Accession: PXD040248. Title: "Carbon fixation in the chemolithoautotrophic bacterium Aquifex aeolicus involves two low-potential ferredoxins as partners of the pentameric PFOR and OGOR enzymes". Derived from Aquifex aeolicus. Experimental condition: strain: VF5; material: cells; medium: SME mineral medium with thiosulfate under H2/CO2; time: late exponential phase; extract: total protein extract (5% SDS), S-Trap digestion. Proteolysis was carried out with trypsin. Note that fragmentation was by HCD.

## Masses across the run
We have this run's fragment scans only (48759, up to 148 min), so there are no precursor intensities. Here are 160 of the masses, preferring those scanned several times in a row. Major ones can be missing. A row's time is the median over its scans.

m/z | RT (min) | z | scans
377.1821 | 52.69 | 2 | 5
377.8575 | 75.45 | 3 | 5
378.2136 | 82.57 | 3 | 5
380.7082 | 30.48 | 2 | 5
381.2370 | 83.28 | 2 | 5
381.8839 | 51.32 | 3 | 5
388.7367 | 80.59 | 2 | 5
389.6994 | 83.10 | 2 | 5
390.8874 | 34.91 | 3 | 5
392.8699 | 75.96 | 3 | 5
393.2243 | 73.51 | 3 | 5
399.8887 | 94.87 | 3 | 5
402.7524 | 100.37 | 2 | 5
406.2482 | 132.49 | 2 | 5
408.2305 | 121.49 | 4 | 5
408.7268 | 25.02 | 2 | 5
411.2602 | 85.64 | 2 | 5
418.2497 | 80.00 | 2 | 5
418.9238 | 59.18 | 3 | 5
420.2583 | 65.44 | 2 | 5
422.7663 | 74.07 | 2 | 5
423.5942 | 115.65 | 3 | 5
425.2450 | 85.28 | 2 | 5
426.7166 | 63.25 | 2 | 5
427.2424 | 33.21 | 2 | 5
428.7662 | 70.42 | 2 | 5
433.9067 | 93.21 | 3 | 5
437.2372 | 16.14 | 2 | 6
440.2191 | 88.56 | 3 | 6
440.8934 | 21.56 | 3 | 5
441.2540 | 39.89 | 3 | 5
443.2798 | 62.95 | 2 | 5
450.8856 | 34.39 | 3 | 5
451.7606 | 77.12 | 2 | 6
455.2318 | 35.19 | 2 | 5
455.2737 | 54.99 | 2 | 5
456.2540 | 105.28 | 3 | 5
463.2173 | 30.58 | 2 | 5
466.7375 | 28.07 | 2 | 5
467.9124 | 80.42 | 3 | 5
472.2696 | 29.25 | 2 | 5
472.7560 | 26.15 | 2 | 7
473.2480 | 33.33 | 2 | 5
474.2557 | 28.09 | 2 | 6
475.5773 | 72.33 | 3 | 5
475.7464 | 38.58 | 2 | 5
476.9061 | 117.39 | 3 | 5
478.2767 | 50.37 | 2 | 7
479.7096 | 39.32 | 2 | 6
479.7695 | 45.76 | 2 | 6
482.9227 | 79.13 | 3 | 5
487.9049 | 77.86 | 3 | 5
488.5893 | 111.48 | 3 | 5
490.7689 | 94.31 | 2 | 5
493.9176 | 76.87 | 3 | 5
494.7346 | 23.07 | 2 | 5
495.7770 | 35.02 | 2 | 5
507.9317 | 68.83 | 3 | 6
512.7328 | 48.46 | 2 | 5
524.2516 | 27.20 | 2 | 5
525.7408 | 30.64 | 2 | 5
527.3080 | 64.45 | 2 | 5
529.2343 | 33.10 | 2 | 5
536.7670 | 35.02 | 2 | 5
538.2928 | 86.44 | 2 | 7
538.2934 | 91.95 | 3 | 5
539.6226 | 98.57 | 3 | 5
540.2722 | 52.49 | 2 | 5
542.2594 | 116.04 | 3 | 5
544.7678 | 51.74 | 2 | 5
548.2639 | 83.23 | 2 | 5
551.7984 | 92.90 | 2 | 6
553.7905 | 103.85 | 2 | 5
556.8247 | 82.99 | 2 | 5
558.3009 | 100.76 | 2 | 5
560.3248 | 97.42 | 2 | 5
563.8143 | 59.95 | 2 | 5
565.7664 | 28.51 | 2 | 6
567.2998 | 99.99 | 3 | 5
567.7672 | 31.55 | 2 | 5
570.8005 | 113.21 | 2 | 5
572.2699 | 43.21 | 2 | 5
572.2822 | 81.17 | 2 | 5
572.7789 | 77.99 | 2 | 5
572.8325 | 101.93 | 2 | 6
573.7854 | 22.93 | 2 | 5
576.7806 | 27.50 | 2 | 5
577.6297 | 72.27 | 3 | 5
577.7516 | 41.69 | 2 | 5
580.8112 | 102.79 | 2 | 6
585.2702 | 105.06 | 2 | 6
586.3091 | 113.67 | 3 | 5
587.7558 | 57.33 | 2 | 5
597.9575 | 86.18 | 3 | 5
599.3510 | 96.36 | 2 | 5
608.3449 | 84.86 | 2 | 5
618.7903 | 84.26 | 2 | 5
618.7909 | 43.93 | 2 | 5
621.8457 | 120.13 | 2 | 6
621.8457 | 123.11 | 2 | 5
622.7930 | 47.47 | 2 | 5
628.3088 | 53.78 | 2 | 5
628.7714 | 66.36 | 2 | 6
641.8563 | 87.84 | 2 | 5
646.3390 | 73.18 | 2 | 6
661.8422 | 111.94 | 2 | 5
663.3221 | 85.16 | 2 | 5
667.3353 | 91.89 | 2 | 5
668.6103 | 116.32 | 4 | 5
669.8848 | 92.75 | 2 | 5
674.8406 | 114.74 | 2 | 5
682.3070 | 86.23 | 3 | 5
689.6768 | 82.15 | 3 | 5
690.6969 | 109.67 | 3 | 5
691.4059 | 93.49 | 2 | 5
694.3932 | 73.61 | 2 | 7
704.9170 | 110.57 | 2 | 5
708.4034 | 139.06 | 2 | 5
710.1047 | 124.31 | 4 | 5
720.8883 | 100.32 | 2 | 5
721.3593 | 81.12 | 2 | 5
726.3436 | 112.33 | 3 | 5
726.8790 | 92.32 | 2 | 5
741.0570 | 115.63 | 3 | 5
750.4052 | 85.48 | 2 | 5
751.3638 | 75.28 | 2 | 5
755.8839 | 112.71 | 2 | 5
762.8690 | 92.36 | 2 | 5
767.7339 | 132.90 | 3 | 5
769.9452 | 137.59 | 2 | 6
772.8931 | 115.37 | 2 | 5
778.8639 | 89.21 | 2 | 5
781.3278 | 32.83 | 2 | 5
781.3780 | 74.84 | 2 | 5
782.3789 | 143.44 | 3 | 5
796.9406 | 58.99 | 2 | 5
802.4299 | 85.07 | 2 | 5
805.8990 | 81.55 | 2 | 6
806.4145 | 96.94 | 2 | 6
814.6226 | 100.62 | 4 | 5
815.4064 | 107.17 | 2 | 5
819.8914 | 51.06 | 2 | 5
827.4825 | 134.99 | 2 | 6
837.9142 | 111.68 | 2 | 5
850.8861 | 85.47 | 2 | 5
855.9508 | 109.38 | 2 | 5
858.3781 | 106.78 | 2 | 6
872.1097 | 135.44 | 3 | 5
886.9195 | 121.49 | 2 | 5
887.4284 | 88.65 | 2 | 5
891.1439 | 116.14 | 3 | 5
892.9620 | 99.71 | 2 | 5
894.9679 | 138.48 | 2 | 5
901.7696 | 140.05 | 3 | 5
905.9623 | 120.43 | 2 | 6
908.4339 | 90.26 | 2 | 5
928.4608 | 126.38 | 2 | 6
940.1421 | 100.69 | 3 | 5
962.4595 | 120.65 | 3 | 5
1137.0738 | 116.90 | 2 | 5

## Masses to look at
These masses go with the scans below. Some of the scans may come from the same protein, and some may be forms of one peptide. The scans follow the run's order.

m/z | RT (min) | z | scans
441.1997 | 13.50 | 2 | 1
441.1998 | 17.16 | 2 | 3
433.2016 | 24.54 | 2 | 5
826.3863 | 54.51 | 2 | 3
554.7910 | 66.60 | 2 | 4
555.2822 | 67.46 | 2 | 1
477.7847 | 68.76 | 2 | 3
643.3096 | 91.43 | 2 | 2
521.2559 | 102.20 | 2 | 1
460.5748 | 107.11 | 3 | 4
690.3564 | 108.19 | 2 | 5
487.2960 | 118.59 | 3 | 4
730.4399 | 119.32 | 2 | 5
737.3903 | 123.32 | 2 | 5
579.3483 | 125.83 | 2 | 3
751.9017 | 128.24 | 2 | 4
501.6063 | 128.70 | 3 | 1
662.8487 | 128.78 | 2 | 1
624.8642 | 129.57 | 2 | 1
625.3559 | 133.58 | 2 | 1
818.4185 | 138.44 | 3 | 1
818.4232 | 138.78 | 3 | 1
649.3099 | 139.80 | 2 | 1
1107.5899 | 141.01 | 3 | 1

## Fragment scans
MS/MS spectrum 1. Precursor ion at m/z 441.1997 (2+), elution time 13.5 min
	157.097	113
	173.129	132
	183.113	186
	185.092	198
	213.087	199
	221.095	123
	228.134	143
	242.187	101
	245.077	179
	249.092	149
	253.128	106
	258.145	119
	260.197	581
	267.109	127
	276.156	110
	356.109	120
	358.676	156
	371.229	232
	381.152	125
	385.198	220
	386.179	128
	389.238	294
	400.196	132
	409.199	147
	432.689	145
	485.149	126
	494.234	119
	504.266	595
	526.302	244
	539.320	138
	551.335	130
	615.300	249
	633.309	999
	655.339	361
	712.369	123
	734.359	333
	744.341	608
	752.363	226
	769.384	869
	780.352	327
ID: M[Oxidation]TEDELK
Probability: 0.99
Marked peaks: b2-64 = 185.092, a2 = 221.095, y2-18 = 242.187, b2 = 249.092, y2 = 260.197, y6-18^2+ = 358.676, y3-18 = 371.229, y3 = 389.238, precursor-64^2+ = 409.199, precursor-17^2+ = 432.689, y4 = 504.266, y5-18 = 615.300, y5 = 633.309, y6 = 734.359
Looks chimeric with: LNEHLEK/2 at m/z 441.74, with b2 = 228.134, y2 = 276.156, b4 = 494.234, y4 = 526.302, y5 = 655.339, y6 = 769.384

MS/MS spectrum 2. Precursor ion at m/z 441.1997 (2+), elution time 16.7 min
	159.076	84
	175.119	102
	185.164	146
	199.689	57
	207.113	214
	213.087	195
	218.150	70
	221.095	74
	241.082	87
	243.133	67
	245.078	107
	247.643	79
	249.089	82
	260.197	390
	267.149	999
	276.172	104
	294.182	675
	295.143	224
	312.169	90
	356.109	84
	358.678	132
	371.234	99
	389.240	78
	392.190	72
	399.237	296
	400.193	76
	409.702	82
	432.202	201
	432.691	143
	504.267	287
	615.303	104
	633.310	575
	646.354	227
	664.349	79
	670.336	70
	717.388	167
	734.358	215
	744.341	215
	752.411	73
The same precursor as scan 1, but 3 min later. Shared peaks include scan 1's b2, y2, y3, y4, y5 and y6.
ID: M[Oxidation]TEDELK
Probability: 0.99
Marked peaks: a2 = 221.095, b2 = 249.089, y2 = 260.197, y6-18^2+ = 358.678, y3 = 389.240, precursor-17^2+ = 432.691, y4 = 504.267, y5-18 = 615.303, y5 = 633.310, y6 = 734.358

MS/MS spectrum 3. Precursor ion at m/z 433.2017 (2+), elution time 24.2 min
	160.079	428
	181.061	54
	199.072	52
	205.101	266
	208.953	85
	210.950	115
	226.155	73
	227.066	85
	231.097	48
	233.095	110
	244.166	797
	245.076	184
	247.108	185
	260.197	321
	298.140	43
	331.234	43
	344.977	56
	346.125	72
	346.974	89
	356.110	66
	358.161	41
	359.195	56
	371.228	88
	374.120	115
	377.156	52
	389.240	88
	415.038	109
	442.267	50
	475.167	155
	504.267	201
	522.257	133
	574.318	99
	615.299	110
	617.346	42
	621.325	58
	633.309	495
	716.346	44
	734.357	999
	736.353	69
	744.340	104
Against scan 1, this peptide measures about 16.00 Da lighter. Shared peaks include scan 1's y2, y3, y4, y5 and y6. Shifted by that mass: that scan's b2 to 233.095.
ID: MTEDELK
Probability: 0.99
Marked peaks: a2 = 205.101, ED-18 internal = 227.066, TE internal = 231.097, b2 = 233.095, ED internal = 245.076, y2 = 260.197, TED internal = 346.125, EDE-18 internal = 356.110, DEL internal = 358.161, y3-18 = 371.228, EDE internal = 374.120, y3 = 389.240, TEDE internal = 475.167, y4 = 504.267, y5-18 = 615.299, y5 = 633.309, y6-18 = 716.346, y6 = 734.357

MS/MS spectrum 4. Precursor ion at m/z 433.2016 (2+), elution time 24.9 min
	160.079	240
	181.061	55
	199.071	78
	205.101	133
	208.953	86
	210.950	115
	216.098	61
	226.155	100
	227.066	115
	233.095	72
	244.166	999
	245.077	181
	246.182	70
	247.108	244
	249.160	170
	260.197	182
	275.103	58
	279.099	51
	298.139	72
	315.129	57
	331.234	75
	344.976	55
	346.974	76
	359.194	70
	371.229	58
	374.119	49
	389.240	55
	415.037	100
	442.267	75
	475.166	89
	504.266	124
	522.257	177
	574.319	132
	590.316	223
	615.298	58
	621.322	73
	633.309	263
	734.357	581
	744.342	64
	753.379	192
Same precursor as scan 3. The peaks in common include scan 3's b2, y2, y3, y4, y5 and y6.
ID: MTEDELK
Probability: 0.99
Marked peaks: a2 = 205.101, b2 = 233.095, y2 = 260.197, y3-18 = 371.229, EDE internal = 374.119, y3 = 389.240, TEDE internal = 475.166, y4 = 504.266, y5-18 = 615.298, y5 = 633.309, y6 = 734.357

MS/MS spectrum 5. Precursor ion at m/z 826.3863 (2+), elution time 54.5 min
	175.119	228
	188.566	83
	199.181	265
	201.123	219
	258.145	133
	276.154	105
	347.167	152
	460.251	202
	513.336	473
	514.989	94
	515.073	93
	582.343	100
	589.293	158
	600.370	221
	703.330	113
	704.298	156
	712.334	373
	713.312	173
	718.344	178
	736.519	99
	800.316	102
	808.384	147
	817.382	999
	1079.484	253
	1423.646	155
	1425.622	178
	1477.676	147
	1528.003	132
ID: unidentified

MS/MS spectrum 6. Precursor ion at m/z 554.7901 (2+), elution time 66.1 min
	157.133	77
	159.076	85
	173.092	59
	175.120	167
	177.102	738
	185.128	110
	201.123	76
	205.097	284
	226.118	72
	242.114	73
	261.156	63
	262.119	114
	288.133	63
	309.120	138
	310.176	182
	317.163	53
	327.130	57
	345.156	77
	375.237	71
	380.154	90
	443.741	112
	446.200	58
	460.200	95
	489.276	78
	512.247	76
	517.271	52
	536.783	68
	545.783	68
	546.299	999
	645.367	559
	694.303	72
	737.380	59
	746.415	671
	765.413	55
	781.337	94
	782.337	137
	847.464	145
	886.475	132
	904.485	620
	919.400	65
ID: GFGTTVGNSLR
Probability: 0.99
Marked peaks: GT internal = 159.076, y1 = 175.120, a2 = 177.102, TV internal = 201.123, b2 = 205.097, b3 = 262.119, b4-18 = 345.156, y3 = 375.237, y9-18^2+ = 443.741, b5-18 = 446.200, y4 = 489.276, y10-18^2+ = 517.271, precursor-18^2+ = 545.783, y5 = 546.299, y6 = 645.367, y7 = 746.415, y8 = 847.464, y9-18 = 886.475, y9 = 904.485

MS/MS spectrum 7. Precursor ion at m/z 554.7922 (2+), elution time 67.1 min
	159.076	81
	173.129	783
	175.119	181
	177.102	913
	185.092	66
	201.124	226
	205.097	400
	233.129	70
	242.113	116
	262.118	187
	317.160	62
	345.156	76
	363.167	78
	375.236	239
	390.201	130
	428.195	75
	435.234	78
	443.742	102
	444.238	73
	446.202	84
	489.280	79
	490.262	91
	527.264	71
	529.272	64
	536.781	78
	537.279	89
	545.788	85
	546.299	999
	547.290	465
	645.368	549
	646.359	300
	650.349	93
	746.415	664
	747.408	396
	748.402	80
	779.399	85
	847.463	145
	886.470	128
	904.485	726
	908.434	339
Same precursor as scan 6. The peaks in common include that scan's y1, y3, y4, y5, y6, y7, y8 and y9.
ID: GFGTTVGNSLR
Probability: 0.99
Marked peaks: GT internal = 159.076, TV-28 internal = 173.129, y1 = 175.119, a2 = 177.102, TV internal = 201.124, b2 = 205.097, b3 = 262.118, b4-18 = 345.156, b4 = 363.167, y3 = 375.236, y9-18^2+ = 443.742, y9-17^2+ = 444.238, b5-18 = 446.202, y4 = 489.280, y5-17 = 529.272, precursor-18^2+ = 545.788, y5 = 546.299, y6 = 645.368, y7 = 746.415, y8 = 847.463, y9-18 = 886.470, y9 = 904.485

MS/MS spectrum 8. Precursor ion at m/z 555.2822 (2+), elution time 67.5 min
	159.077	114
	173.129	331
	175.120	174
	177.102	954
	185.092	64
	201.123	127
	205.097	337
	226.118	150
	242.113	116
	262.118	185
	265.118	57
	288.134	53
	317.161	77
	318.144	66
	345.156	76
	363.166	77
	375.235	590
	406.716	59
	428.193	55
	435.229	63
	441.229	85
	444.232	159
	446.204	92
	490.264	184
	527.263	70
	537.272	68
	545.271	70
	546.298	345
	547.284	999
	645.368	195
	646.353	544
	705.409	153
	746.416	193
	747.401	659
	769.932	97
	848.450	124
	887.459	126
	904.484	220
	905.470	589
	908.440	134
Relative to scan 7, this peptide measures about 0.98 Da heavier. Shared peaks include scan 7's b2, b3, b4, y1 and y3. Shifted by that mass: scan 7's y4 to 490.264, y5 to 547.284, y6 to 646.353, y7 to 747.401, y8 to 848.450.
ID: GFGTTVGN[Deamidated]SLR
Probability: 0.99
Marked peaks: GT internal = 159.077, TV-28 internal = 173.129, y1 = 175.120, a2 = 177.102, TV internal = 201.123, b2 = 205.097, b3 = 262.118, b4-18 = 345.156, b4 = 363.166, y3 = 375.235, y9-18^2+ = 444.232, b5-18 = 446.204, y4 = 490.264, b6-18 = 545.271, y5 = 547.284, y6 = 646.353, y7 = 747.401, y8 = 848.450, y9-18 = 887.459, y9 = 905.470

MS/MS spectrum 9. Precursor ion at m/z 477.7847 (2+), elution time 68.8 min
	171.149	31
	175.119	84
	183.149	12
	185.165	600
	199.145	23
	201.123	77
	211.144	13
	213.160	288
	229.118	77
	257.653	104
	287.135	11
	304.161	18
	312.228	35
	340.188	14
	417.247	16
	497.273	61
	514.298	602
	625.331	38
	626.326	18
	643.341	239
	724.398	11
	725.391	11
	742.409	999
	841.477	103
ID: LVVEPLER
Probability: 0.99
Marked peaks: VV-28 internal = 171.149, y1 = 175.119, PL-28 internal = 183.149, a2 = 185.165, VV internal = 199.145, VE-28 internal = 201.123, PL internal = 211.144, b2 = 213.160, VE internal = 229.118, y4^2+ = 257.653, y2-17 = 287.135, y2 = 304.161, b3 = 312.228, EPL internal = 340.188, y3 = 417.247, y4-17 = 497.273, y4 = 514.298, y5-18 = 625.331, y5 = 643.341, y6-18 = 724.398, y6 = 742.409, y7 = 841.477

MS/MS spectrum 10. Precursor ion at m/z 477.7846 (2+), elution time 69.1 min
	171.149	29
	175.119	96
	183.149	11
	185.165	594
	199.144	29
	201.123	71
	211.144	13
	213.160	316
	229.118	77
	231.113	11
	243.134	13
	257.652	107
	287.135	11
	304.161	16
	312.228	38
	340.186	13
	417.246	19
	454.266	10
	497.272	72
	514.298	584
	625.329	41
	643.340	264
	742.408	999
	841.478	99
The same precursor as scan 9 and at about the same time. Shared peaks include that scan's y1, y2, y3, y4, y4^2+, y5, y6 and y7.
ID: LVVEPLER
Probability: 0.99
Marked peaks: VV-28 internal = 171.149, y1 = 175.119, PL-28 internal = 183.149, a2 = 185.165, VV internal = 199.144, VE-28 internal = 201.123, PL internal = 211.144, b2 = 213.160, VE internal = 229.118, LE internal = 243.134, y4^2+ = 257.652, y2-17 = 287.135, y2 = 304.161, b3 = 312.228, EPL internal = 340.186, y3 = 417.246, y4-17 = 497.272, y4 = 514.298, y5-18 = 625.329, y5 = 643.340, y6 = 742.408, y7 = 841.478

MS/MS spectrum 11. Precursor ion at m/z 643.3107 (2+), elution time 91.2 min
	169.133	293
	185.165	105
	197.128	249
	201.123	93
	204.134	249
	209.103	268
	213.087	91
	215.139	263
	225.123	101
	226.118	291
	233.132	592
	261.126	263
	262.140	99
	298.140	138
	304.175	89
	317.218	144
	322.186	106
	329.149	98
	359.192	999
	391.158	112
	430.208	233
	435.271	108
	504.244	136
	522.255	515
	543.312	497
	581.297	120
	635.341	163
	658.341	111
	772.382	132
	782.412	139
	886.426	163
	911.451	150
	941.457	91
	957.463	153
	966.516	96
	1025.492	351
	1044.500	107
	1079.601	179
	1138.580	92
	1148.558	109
ID: M[Oxidation]LNEFIYPDK
Probability: 0.99
Marked peaks: b2-64 = 197.128, PD internal = 213.087, a2 = 233.132, b2 = 261.126, y2 = 262.140, y3 = 359.192, NEF internal = 391.158, y4-18 = 504.244, y4 = 522.255, y5 = 635.341, y6 = 782.412, y7 = 911.451, y8 = 1025.492, y9 = 1138.580
Looks chimeric with: EIEQVATISANNDPEIGK/3 at m/z 643.33, with y2 = 204.134, y3 = 317.218, y5 = 543.312, y6 = 658.341, y7 = 772.382, y8 = 886.426, y9 = 957.463, y10 = 1044.500

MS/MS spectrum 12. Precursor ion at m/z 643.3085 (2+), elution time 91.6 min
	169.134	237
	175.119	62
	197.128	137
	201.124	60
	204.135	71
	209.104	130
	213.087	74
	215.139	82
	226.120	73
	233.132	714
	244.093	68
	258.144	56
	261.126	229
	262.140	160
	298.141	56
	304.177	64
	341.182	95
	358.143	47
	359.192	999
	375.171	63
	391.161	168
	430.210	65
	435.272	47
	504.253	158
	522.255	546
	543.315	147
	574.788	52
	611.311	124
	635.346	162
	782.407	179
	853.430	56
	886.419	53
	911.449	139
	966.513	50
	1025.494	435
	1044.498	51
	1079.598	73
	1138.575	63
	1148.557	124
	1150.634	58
Same precursor as scan 11 and at about the same time. Shared peaks include that scan's b2, y2, y3, y4, y6, y7, y8 and y9.
ID: M[Oxidation]LNEFIYPDK
Probability: 0.99
Marked peaks: b2-64 = 197.128, PD internal = 213.087, a2 = 233.132, NE internal = 244.093, b2 = 261.126, y2 = 262.140, y3-18 = 341.182, b3-17 = 358.143, y3 = 359.192, b3 = 375.171, NEF internal = 391.161, y4 = 522.255, precursor-64^2+ = 611.311, y6 = 782.407, y7 = 911.449, y8 = 1025.494, y9 = 1138.575

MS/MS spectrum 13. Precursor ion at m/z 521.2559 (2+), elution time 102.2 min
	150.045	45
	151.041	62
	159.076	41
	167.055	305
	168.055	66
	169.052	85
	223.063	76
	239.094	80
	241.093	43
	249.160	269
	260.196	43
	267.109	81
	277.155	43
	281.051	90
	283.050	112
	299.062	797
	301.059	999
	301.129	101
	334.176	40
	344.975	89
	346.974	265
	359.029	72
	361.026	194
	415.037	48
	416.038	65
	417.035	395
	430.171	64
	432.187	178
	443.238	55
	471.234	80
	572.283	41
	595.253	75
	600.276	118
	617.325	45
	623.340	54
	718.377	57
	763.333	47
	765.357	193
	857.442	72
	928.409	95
ID: IYGIYHEF
Probability: 0.85
Marked peaks: a2 = 249.160, b2 = 277.155, b3 = 334.176, y3 = 432.187, y4 = 595.253, y6 = 765.357

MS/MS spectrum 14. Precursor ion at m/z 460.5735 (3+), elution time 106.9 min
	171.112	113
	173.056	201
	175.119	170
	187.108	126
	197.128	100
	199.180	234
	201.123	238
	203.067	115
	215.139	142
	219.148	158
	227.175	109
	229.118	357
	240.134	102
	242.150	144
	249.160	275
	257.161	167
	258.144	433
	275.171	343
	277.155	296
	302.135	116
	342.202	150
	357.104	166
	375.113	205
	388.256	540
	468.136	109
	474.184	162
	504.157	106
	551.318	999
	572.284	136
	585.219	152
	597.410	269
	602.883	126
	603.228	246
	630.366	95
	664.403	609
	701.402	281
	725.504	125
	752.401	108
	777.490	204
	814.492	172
ID: GDSDVEILYLQK
Probability: 0.99
Marked peaks: b2 = 173.056, IL-28 internal = 199.180, VE-28 internal = 201.123, DS internal = 203.067, IL internal = 227.175, VE internal = 229.118, LQ internal = 242.150, LY-28 internal = 249.160, y2-18 = 257.161, y2-17 = 258.144, y2 = 275.171, LY internal = 277.155, SDV internal = 302.135, VEI internal = 342.202, b4-18 = 357.104, b4 = 375.113, y3 = 388.256, b5 = 474.184, y4 = 551.318, b6-18 = 585.219, b6 = 603.228, y5 = 664.403, y6 = 777.490

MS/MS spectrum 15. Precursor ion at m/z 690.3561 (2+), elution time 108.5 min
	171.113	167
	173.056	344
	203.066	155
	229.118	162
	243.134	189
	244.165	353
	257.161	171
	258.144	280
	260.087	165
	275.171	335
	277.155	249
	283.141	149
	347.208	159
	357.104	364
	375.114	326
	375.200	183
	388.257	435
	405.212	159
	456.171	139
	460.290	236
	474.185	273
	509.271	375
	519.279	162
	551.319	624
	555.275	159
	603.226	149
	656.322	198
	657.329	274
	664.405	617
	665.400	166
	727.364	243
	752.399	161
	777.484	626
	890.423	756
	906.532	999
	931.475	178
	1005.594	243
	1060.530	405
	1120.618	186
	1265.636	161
Same neutral mass as scan 14, at another charge, but 2 min later. Shared peaks include scan 14's b4, b5, b6, y2, y3, y4, y5 and y6.
ID: GDSDVEILYLQK
Probability: 0.99
Marked peaks: b2 = 173.056, DS internal = 203.066, VE internal = 229.118, EI internal = 243.134, y2-18 = 257.161, y2-17 = 258.144, b3 = 260.087, y2 = 275.171, LY internal = 277.155, b4-18 = 357.104, b4 = 375.114, y3 = 388.257, YLQ internal = 405.212, b5-18 = 456.171, b5 = 474.185, EILY internal = 519.279, y4 = 551.319, b6 = 603.226, y5 = 664.405, y6 = 777.484, y7 = 906.532, y8 = 1005.594, y9 = 1120.618

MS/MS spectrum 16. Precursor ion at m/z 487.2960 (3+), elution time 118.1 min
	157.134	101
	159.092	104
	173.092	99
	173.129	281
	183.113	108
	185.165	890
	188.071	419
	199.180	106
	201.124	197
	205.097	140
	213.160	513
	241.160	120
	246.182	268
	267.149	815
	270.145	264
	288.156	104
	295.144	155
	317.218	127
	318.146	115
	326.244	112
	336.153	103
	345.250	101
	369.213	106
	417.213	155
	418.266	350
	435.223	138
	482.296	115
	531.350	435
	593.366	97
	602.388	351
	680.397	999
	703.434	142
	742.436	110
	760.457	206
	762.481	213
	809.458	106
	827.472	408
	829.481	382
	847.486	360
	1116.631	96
ID: VLLSSISGTAITAVK
Probability: 0.99
Marked peaks: TA internal = 173.092, a2 = 185.165, y4-17^2+ = 201.124, b2 = 213.160, y2 = 246.182, LSS-18 internal = 270.145, LSS internal = 288.156, y3 = 317.218, b3 = 326.244, y4 = 418.266, b5-18 = 482.296, y5 = 531.350, y6 = 602.388, y7 = 703.434, y8 = 760.457, y9-18 = 829.481, y9 = 847.486, y12-18 = 1116.631

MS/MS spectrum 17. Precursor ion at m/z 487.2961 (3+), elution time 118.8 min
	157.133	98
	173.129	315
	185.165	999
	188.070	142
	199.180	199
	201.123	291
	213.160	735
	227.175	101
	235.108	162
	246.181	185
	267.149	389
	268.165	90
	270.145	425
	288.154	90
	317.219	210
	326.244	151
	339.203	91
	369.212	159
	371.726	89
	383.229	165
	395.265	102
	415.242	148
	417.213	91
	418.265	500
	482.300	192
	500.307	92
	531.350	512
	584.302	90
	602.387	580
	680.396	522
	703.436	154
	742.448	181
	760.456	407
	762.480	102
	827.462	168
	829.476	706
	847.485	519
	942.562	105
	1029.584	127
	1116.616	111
The same precursor as scan 16. The peaks in common include scan 16's y2, y3, y4, y5, y6, y7, y8 and y9.
ID: VLLSSISGTAITAVK
Probability: 0.99
Marked peaks: a2 = 185.165, LL-28 internal = 199.180, y4-17^2+ = 201.123, b2 = 213.160, LL internal = 227.175, y2 = 246.181, LSS-18 internal = 270.145, LSS internal = 288.154, y3 = 317.219, b3 = 326.244, y8-18^2+ = 371.726, b4-18 = 395.265, y9-18^2+ = 415.242, y4 = 418.265, b5-18 = 482.300, b5 = 500.307, y5 = 531.350, y6 = 602.387, y7 = 703.436, y8-18 = 742.448, y8 = 760.456, y9-18 = 829.476, y9 = 847.485, y10-18 = 942.562, y11-18 = 1029.584, y12-18 = 1116.616

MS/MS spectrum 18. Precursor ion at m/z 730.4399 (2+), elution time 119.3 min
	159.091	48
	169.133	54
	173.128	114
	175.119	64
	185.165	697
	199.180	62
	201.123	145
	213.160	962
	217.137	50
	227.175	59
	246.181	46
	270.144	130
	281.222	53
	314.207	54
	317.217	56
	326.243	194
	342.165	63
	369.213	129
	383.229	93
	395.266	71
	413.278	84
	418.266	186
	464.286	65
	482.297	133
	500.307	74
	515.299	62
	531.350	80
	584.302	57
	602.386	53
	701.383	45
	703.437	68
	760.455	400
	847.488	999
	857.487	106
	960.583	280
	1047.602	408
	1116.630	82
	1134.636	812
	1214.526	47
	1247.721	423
The same neutral mass as scan 16, at another charge. Shared peaks include that scan's y2, y3, y4, y5, y6, y7, y8 and y9.
ID: VLLSSISGTAITAVK
Probability: 0.99
Marked peaks: LS-28 internal = 173.128, a2 = 185.165, LL-28 internal = 199.180, LS internal = 201.123, b2 = 213.160, LL internal = 227.175, y2 = 246.181, LLS internal = 314.207, y3 = 317.217, b3 = 326.243, b4-18 = 395.266, b4 = 413.278, y4 = 418.266, b5-18 = 482.297, b5 = 500.307, y11-18^2+ = 515.299, y5 = 531.350, y6 = 602.386, y7 = 703.437, y8 = 760.455, y9 = 847.488, y11 = 1047.602, y12-18 = 1116.630, y12 = 1134.636, y13 = 1247.721

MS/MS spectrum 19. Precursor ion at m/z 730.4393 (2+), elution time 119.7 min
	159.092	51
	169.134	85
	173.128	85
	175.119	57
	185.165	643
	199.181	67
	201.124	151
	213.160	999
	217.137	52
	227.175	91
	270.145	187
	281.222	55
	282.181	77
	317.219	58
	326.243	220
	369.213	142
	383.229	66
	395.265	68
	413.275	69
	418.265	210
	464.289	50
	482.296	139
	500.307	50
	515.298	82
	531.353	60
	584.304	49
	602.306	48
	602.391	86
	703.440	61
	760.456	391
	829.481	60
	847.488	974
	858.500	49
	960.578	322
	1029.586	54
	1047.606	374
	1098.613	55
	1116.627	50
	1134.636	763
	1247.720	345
The same precursor as scan 18 and at about the same time. Recurring here: scan 18's y5, y6, y7, y8, y9, y11, y12 and y13.
ID: VLLSSISGTAITAVK
Probability: 0.99
Marked peaks: LS-28 internal = 173.128, a2 = 185.165, LL-28 internal = 199.181, LS internal = 201.124, b2 = 213.160, LL internal = 227.175, y3 = 317.219, b3 = 326.243, b4-18 = 395.265, b4 = 413.275, y4 = 418.265, b5-18 = 482.296, b5 = 500.307, y11-18^2+ = 515.298, y5 = 531.353, y6 = 602.391, y7 = 703.440, y8 = 760.456, y9-18 = 829.481, y9 = 847.488, b9 = 858.500, y10 = 960.578, y11-18 = 1029.586, y11 = 1047.606, y12-18 = 1116.627, y12 = 1134.636, y13 = 1247.720

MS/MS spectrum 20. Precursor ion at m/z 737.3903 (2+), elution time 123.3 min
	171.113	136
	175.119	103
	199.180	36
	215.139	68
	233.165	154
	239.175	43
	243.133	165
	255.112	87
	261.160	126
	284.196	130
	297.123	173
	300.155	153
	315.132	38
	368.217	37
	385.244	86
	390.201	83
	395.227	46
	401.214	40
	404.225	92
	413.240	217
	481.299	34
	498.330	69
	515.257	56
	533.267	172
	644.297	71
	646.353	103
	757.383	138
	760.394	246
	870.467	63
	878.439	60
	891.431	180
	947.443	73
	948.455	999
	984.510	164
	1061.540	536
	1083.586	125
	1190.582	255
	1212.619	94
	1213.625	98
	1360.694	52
ID: LGLELGMNIETQR
Probability: 0.99
Marked peaks: b2 = 171.113, y1 = 175.119, LE-28 internal = 215.139, LE internal = 243.133, b3 = 284.196, GLE internal = 300.155, a4 = 385.244, b4-18 = 395.227, y3 = 404.225, b4 = 413.240, y4-18 = 515.257, y4 = 533.267, y5 = 646.353, y6 = 760.394, y7 = 891.431, y8 = 948.455, y9 = 1061.540, y10 = 1190.582, y12 = 1360.694

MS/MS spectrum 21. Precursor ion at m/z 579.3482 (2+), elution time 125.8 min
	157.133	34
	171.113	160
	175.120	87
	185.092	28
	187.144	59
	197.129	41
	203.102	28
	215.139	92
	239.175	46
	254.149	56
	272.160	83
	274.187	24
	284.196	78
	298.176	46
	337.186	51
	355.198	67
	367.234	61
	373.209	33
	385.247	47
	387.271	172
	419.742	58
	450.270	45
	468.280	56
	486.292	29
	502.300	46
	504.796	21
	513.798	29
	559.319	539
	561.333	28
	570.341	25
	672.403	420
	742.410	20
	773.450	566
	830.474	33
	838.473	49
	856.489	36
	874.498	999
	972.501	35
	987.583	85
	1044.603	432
ID: IGITTIGDLVR
Probability: 0.99
Marked peaks: b2 = 171.113, y1 = 175.120, TT-18 internal = 185.092, IT-28 internal = 187.144, IT-18 internal = 197.129, TT internal = 203.102, IT internal = 215.139, GIT-18 internal = 254.149, GIT internal = 272.160, y2 = 274.187, b3 = 284.196, b4-18 = 367.234, GITT internal = 373.209, b4 = 385.247, y3 = 387.271, b5-18 = 468.280, b5 = 486.292, y4 = 502.300, y10-18^2+ = 513.798, y5 = 559.319, precursor-18^2+ = 570.341, y6 = 672.403, y7 = 773.450, y8-18 = 856.489, y8 = 874.498, y9 = 987.583, y10 = 1044.603

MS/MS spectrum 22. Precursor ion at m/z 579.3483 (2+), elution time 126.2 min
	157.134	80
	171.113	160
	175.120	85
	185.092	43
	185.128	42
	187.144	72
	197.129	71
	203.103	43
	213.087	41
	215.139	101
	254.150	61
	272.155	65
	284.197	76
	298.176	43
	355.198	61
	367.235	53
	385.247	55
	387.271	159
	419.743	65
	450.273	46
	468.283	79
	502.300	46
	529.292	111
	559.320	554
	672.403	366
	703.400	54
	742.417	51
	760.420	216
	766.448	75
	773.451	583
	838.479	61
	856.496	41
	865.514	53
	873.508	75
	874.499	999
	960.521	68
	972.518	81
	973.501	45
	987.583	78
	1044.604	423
Same precursor as scan 21 and at about the same time. Shared peaks include scan 21's y3, y4, y5, y6, y7, y8, y9 and y10.
ID: IGITTIGDLVR
Probability: 0.99
Marked peaks: b2 = 171.113, y1 = 175.120, TT-18 internal = 185.092, IT-28 internal = 187.144, IT-18 internal = 197.129, TT internal = 203.103, IT internal = 215.139, b3 = 284.197, b4-18 = 367.235, b4 = 385.247, y3 = 387.271, b5-18 = 468.283, y4 = 502.300, y5 = 559.320, y6 = 672.403, y7 = 773.451, y8-18 = 856.496, y8 = 874.499, y9 = 987.583, y10 = 1044.604
Looks chimeric with: EKPLAVAGVIGGLESGIK/3 at m/z 580.01, with b3 = 355.198, y7 = 703.400, y8 = 760.420, b8 = 766.448, b9 = 865.514, y9 = 873.508

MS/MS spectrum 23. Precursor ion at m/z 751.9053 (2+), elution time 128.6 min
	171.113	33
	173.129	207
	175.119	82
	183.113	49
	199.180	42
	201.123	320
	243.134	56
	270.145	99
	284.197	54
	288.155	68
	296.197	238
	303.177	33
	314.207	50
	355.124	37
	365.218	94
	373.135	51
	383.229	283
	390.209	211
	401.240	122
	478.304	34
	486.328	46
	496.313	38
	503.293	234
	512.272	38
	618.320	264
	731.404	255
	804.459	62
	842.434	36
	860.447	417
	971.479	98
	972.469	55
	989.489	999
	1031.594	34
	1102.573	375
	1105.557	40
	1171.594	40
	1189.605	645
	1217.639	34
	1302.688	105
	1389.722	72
ID: LSLSIEELDISQR
Probability: 0.99
Marked peaks: a2 = 173.129, y1 = 175.119, b2-18 = 183.113, b2 = 201.123, IE internal = 243.134, SLS-18 internal = 270.145, SLS internal = 288.155, b3-18 = 296.197, y2 = 303.177, b3 = 314.207, b4-18 = 383.229, y3 = 390.209, b4 = 401.240, b5-18 = 496.313, y4 = 503.293, y5 = 618.320, y6 = 731.404, y7-18 = 842.434, y7 = 860.447, y8-18 = 971.479, y8-17 = 972.469, y8 = 989.489, y9 = 1102.573, y10-18 = 1171.594, y10 = 1189.605, y11 = 1302.688, y12 = 1389.722

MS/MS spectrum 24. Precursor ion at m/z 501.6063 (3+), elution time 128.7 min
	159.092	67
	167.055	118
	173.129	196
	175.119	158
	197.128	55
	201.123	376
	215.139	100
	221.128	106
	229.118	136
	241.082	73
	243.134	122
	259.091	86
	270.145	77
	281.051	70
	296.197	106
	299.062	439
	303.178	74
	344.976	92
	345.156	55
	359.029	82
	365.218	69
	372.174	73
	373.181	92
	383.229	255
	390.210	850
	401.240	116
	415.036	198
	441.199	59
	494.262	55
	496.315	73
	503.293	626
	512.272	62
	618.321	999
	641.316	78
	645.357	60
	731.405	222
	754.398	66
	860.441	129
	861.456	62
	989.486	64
The same neutral mass as scan 23, in a different charge state and at about the same time. Recurring here: scan 23's y1, y2, y3, y4, y5, y6, y7 and y8.
ID: LSLSIEELDISQR
Probability: 0.99
Marked peaks: a2 = 173.129, y1 = 175.119, b2 = 201.123, IE-28 internal = 215.139, LD internal = 229.118, EE-18 internal = 241.082, IE internal = 243.134, EE internal = 259.091, b3-18 = 296.197, y2 = 303.178, IEE internal = 372.174, y3-17 = 373.181, b4-18 = 383.229, y3 = 390.210, b4 = 401.240, b5-18 = 496.315, y4 = 503.293, y5 = 618.321, y6 = 731.405, b7-18 = 754.398, y7 = 860.441, y8 = 989.486

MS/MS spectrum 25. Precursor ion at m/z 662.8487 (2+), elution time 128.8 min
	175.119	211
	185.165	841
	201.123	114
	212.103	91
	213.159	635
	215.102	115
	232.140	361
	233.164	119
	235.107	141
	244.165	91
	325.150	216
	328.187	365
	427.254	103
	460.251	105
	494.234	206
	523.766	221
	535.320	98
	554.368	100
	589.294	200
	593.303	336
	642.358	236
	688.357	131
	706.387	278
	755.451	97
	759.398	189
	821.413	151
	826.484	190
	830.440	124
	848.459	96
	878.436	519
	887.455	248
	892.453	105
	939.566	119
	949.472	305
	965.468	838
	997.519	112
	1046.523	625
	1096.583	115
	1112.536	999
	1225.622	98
ID: VLFSGDIVFDGR
Probability: 0.99
Marked peaks: y1 = 175.119, a2 = 185.165, b2 = 213.159, y2 = 232.140, FS internal = 235.107, DIV internal = 328.187, y4 = 494.234, y5 = 593.303, y6 = 706.387, y7 = 821.413, y8 = 878.436, y9 = 965.468, y10 = 1112.536, y11 = 1225.622
Looks chimeric with: KYPPVGLALPGGFVEVGER/3 at m/z 662.37, with y4 = 460.251, y5 = 589.294, b6 = 642.358, y6 = 688.357, b8 = 826.484, y8 = 892.453, b9 = 939.566, y9 = 949.472, y10 = 1046.523

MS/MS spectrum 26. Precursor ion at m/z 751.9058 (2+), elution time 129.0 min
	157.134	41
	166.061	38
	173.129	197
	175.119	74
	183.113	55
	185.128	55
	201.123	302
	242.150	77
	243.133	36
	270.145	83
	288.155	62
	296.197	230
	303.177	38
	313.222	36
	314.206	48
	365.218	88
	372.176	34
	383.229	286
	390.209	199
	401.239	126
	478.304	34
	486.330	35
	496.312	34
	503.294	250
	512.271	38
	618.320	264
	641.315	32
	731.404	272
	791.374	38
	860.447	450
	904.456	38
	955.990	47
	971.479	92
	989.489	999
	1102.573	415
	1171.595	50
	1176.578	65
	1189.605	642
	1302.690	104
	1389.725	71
Same neutral mass as scan 24, in a different charge state and at about the same time. Recurring here: scan 24's y1, y2, y3, y4, y5, y6, y7 and y8.
ID: LSLSIEELDISQR
Probability: 0.99
Marked peaks: a2 = 173.129, y1 = 175.119, b2-18 = 183.113, b2 = 201.123, IE internal = 243.133, SLS-18 internal = 270.145, SLS internal = 288.155, b3-18 = 296.197, y2 = 303.177, b3 = 314.206, IEE internal = 372.176, b4-18 = 383.229, y3 = 390.209, b4 = 401.239, b5-18 = 496.312, y4 = 503.294, y5 = 618.320, y6 = 731.404, y7 = 860.447, y8-18 = 971.479, y8 = 989.489, y9 = 1102.573, y10-18 = 1171.595, y10 = 1189.605, y11 = 1302.690, y12 = 1389.725

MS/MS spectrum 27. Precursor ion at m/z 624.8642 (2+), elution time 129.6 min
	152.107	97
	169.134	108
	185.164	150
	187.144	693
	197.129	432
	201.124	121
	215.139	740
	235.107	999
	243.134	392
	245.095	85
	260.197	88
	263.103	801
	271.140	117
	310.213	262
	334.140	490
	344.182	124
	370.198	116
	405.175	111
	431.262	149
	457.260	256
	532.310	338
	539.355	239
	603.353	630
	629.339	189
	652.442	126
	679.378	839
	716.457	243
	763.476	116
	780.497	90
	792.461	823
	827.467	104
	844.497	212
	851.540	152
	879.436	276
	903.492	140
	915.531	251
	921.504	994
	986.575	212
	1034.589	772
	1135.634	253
ID: LTLEIFTNGIK
Probability: 0.99
Marked peaks: a2 = 187.144, b2-18 = 197.129, b2 = 215.139, LE internal = 243.134, y2 = 260.197, b3-18 = 310.213, TLE internal = 344.182, y4 = 431.262, y5 = 532.310, y6 = 679.378, y7 = 792.461, y8-18 = 903.492, y8 = 921.504, y9 = 1034.589, y10 = 1135.634
Looks chimeric with: DFAAQLPM[Oxidation]VLK/2 at m/z 624.84, with b2 = 263.103, b3 = 334.140, b4 = 405.175, y5 = 603.353, y7 = 844.497, y8 = 915.531, y9 = 986.575

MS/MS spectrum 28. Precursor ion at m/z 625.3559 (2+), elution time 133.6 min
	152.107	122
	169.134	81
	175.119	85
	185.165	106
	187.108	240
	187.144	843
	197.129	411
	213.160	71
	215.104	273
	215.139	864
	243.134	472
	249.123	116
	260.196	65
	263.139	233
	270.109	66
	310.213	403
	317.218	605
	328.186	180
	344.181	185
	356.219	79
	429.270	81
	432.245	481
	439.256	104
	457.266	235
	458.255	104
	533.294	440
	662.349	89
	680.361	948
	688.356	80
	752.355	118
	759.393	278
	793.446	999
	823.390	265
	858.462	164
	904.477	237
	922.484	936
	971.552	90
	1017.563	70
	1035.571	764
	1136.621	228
Against scan 27, the neutral mass is about 0.98 Da heavier. The peaks in common include scan 27's b2 and y2. Shifted by that mass: that scan's y4 to 432.245, y5 to 533.294, y6 to 680.361, y7 to 793.446, y8 to 922.484.
ID: LTLEIFTN[Deamidated]GIK
Probability: 0.99
Marked peaks: a2 = 187.144, b2-18 = 197.129, b2 = 215.139, LE internal = 243.134, FT internal = 249.123, y2 = 260.196, b3-18 = 310.213, y3 = 317.218, TLE internal = 344.181, LEI internal = 356.219, a4 = 429.270, y4 = 432.245, b4-18 = 439.256, b4 = 457.266, y5 = 533.294, y6-18 = 662.349, y6 = 680.361, y7 = 793.446, y8-18 = 904.477, y8 = 922.484, y9-18 = 1017.563, y9 = 1035.571, y10 = 1136.621

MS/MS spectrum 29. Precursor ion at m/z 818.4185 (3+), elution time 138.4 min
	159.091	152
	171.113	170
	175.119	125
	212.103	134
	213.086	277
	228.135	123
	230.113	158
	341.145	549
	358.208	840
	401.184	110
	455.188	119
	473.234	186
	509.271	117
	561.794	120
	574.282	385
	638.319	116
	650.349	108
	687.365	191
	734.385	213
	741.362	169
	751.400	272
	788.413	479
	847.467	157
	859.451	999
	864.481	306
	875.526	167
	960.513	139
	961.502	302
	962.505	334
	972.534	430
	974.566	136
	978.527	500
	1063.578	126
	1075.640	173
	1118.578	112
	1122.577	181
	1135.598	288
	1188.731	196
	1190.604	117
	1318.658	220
ID: TPPNVEILNPDQYIATITDPNK
Probability: 0.90
Marked peaks: a2 = 171.113, PN internal = 212.103, PD internal = 213.086, LN internal = 228.135, PDQ internal = 341.145, y3 = 358.208, NPDQ internal = 455.188, y4 = 473.234, b5 = 509.271, y5 = 574.282, b6 = 638.319, PPNVEI internal = 650.349, y6 = 687.365, b7 = 751.400, y7 = 788.413, y8 = 859.451, b8 = 864.481, b9-18 = 960.513, b9-17 = 961.502, b9-17 iso1 = 962.505, y9 = 972.534, b9 = 978.527, y10-17 = 1118.578, y10 = 1135.598, b11 = 1190.604, b12 = 1318.658

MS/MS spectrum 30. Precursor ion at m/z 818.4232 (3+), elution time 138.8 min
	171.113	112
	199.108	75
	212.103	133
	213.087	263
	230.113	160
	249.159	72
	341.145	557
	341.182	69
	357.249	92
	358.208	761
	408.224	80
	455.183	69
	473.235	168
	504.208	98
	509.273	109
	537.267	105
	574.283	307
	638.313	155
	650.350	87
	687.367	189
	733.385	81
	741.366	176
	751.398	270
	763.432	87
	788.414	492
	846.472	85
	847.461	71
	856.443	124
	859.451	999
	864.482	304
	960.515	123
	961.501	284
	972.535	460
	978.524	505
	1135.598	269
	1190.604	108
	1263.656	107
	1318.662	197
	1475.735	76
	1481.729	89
Same precursor as scan 29 and at about the same time. Recurring here: that scan's y3, y4, y5, y6, y7, y8, y9 and y10.
ID: TPPNVEILNPDQYIATITDPNK
Probability: 0.98
Marked peaks: a2 = 171.113, b2 = 199.108, PN internal = 212.103, PD internal = 213.087, PDQ internal = 341.145, y3-17 = 341.182, y3 = 358.208, PPNV internal = 408.224, y4 = 473.235, PDQY internal = 504.208, b5 = 509.273, PPNVE internal = 537.267, y5 = 574.283, b6 = 638.313, PPNVEI internal = 650.350, y6 = 687.367, b7-18 = 733.385, b7 = 751.398, y7 = 788.414, b8-18 = 846.472, b8-17 = 847.461, y8 = 859.451, b8 = 864.482, b9-18 = 960.515, b9-17 = 961.501, y9 = 972.535, b9 = 978.524, y10 = 1135.598, b11 = 1190.604, y11 = 1263.656, b12 = 1318.662, y13 = 1475.735, b13 = 1481.729

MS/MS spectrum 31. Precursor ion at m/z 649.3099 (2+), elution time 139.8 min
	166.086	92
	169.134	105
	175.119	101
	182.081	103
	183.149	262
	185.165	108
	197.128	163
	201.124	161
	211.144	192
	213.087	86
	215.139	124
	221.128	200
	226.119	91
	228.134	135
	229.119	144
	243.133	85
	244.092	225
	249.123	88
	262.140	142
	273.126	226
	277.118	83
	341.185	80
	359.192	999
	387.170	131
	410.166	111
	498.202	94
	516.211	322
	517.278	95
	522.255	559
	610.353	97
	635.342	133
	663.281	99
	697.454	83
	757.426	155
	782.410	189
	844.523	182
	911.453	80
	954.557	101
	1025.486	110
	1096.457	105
Relative to scan 11, this peptide measures about 12.00 Da heavier. Recurring here: that scan's y2, y3, y4, y5, y6, y7 and y8. Moved by the same mass: that scan's b2 to 273.126.
ID: [Formyl]-MLNEFIYPDK
Probability: 0.85
Marked peaks: PD internal = 213.087, LN internal = 228.134, NE internal = 244.092, EF-28 internal = 249.123, y2 = 262.140, b2 = 273.126, EF internal = 277.118, y3-18 = 341.185, y3 = 359.192, b3 = 387.170, b4-18 = 498.202, b4 = 516.211, y4 = 522.255, y5 = 635.342, b5 = 663.281, y6 = 782.410, y7 = 911.453, y8 = 1025.486

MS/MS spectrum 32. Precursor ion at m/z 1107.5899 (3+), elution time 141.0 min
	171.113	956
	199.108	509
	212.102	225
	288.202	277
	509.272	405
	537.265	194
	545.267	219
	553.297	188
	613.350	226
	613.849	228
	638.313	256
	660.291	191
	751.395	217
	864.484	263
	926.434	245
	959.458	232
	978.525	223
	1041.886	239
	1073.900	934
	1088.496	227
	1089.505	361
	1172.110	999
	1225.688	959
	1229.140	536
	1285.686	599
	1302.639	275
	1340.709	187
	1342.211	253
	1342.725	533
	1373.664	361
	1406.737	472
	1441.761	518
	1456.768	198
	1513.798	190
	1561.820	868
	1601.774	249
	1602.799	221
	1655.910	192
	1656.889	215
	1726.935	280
Compared with scan 30, this peptide measures about 867.50 Da heavier. Shared peaks include that scan's b2, b5, b6, b7, b8 and b9. Shifted by that mass: scan 30's y3 to 1225.688 (y10 here), y4 to 1340.709 (y11 here), y5 to 1441.761 (y12 here), y7 to 1655.910 (y14 here), y8 to 1726.935 (y15 here).
ID: TPPNVEILNPDQYIATITDPNKELNIEIR
Probability: 0.90
Marked peaks: a2 = 171.113, b2 = 199.108, PN internal = 212.102, y2 = 288.202, b5 = 509.272, PPNVE internal = 537.265, PNVEI internal = 553.297, y10^2+ = 613.350, y10^2+ iso1 = 613.849, b6 = 638.313, b7 = 751.395, b8 = 864.484, b9 = 978.525, y28^3+ = 1073.900, y20^2+ = 1172.110, y10 = 1225.688, y21^2+ = 1229.140, y22^2+ = 1285.686, y11 = 1340.709, y23^2+ = 1342.211, y24^2+ = 1406.737, y12 = 1441.761, y27^2+ = 1561.820, y14 = 1655.910, y15 = 1726.935

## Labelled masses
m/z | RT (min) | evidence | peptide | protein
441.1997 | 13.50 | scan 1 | M[Oxidation]TEDELK | rpoA
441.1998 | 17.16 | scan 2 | M[Oxidation]TEDELK | rpoA
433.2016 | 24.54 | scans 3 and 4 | MTEDELK | rpoA
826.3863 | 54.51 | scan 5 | unknown | -
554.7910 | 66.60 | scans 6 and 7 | GFGTTVGNSLR | rpoA
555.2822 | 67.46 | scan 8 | GFGTTVGN[Deamidated]SLR | rpoA
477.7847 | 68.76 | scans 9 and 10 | LVVEPLER | rpoA
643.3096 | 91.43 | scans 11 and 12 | M[Oxidation]LNEFIYPDK | rpoA
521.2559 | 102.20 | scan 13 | IYGIYHEF | rpoA
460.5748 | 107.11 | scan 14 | GDSDVEILYLQK | rpoA
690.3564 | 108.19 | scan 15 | GDSDVEILYLQK | rpoA
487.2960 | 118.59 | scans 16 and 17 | VLLSSISGTAITAVK | rpoA
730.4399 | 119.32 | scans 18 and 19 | VLLSSISGTAITAVK | rpoA
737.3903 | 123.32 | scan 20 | LGLELGMNIETQR | rpoA
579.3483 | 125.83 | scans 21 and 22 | IGITTIGDLVR | rpoA
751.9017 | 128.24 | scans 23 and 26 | LSLSIEELDISQR | rpoA
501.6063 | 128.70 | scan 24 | LSLSIEELDISQR | rpoA
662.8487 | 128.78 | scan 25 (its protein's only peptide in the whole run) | VLFSGDIVFDGR | cphA1 (rests on one peptide)
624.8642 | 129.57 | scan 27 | LTLEIFTNGIK | rpoA
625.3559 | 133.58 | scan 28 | LTLEIFTN[Deamidated]GIK | rpoA
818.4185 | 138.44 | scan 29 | TPPNVEILNPDQYIATITDPNK | rpoA
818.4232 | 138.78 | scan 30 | TPPNVEILNPDQYIATITDPNK | rpoA
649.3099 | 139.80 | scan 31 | [Formyl]-MLNEFIYPDK | rpoA
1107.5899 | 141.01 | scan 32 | TPPNVEILNPDQYIATITDPNKELNIEIR | rpoA

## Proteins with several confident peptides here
- Scans 1, 2, 3, 4, 6, 7, 8, 9, 10, 11, 12, 13, 14, 15, 16, 17, 18, 19, 20, 21, 22, 23, 24, 26, 27, 28, 29, 30, 31 and 32: 13 peptides of DNA-directed RNA polymerase subunit alpha (rpoA, O66483). These scans cover residues 1-10, 23-41, 43-65, 91-102, 115-143, 195-205, 248-260, 268-285 and 305-317 of its 317 residues.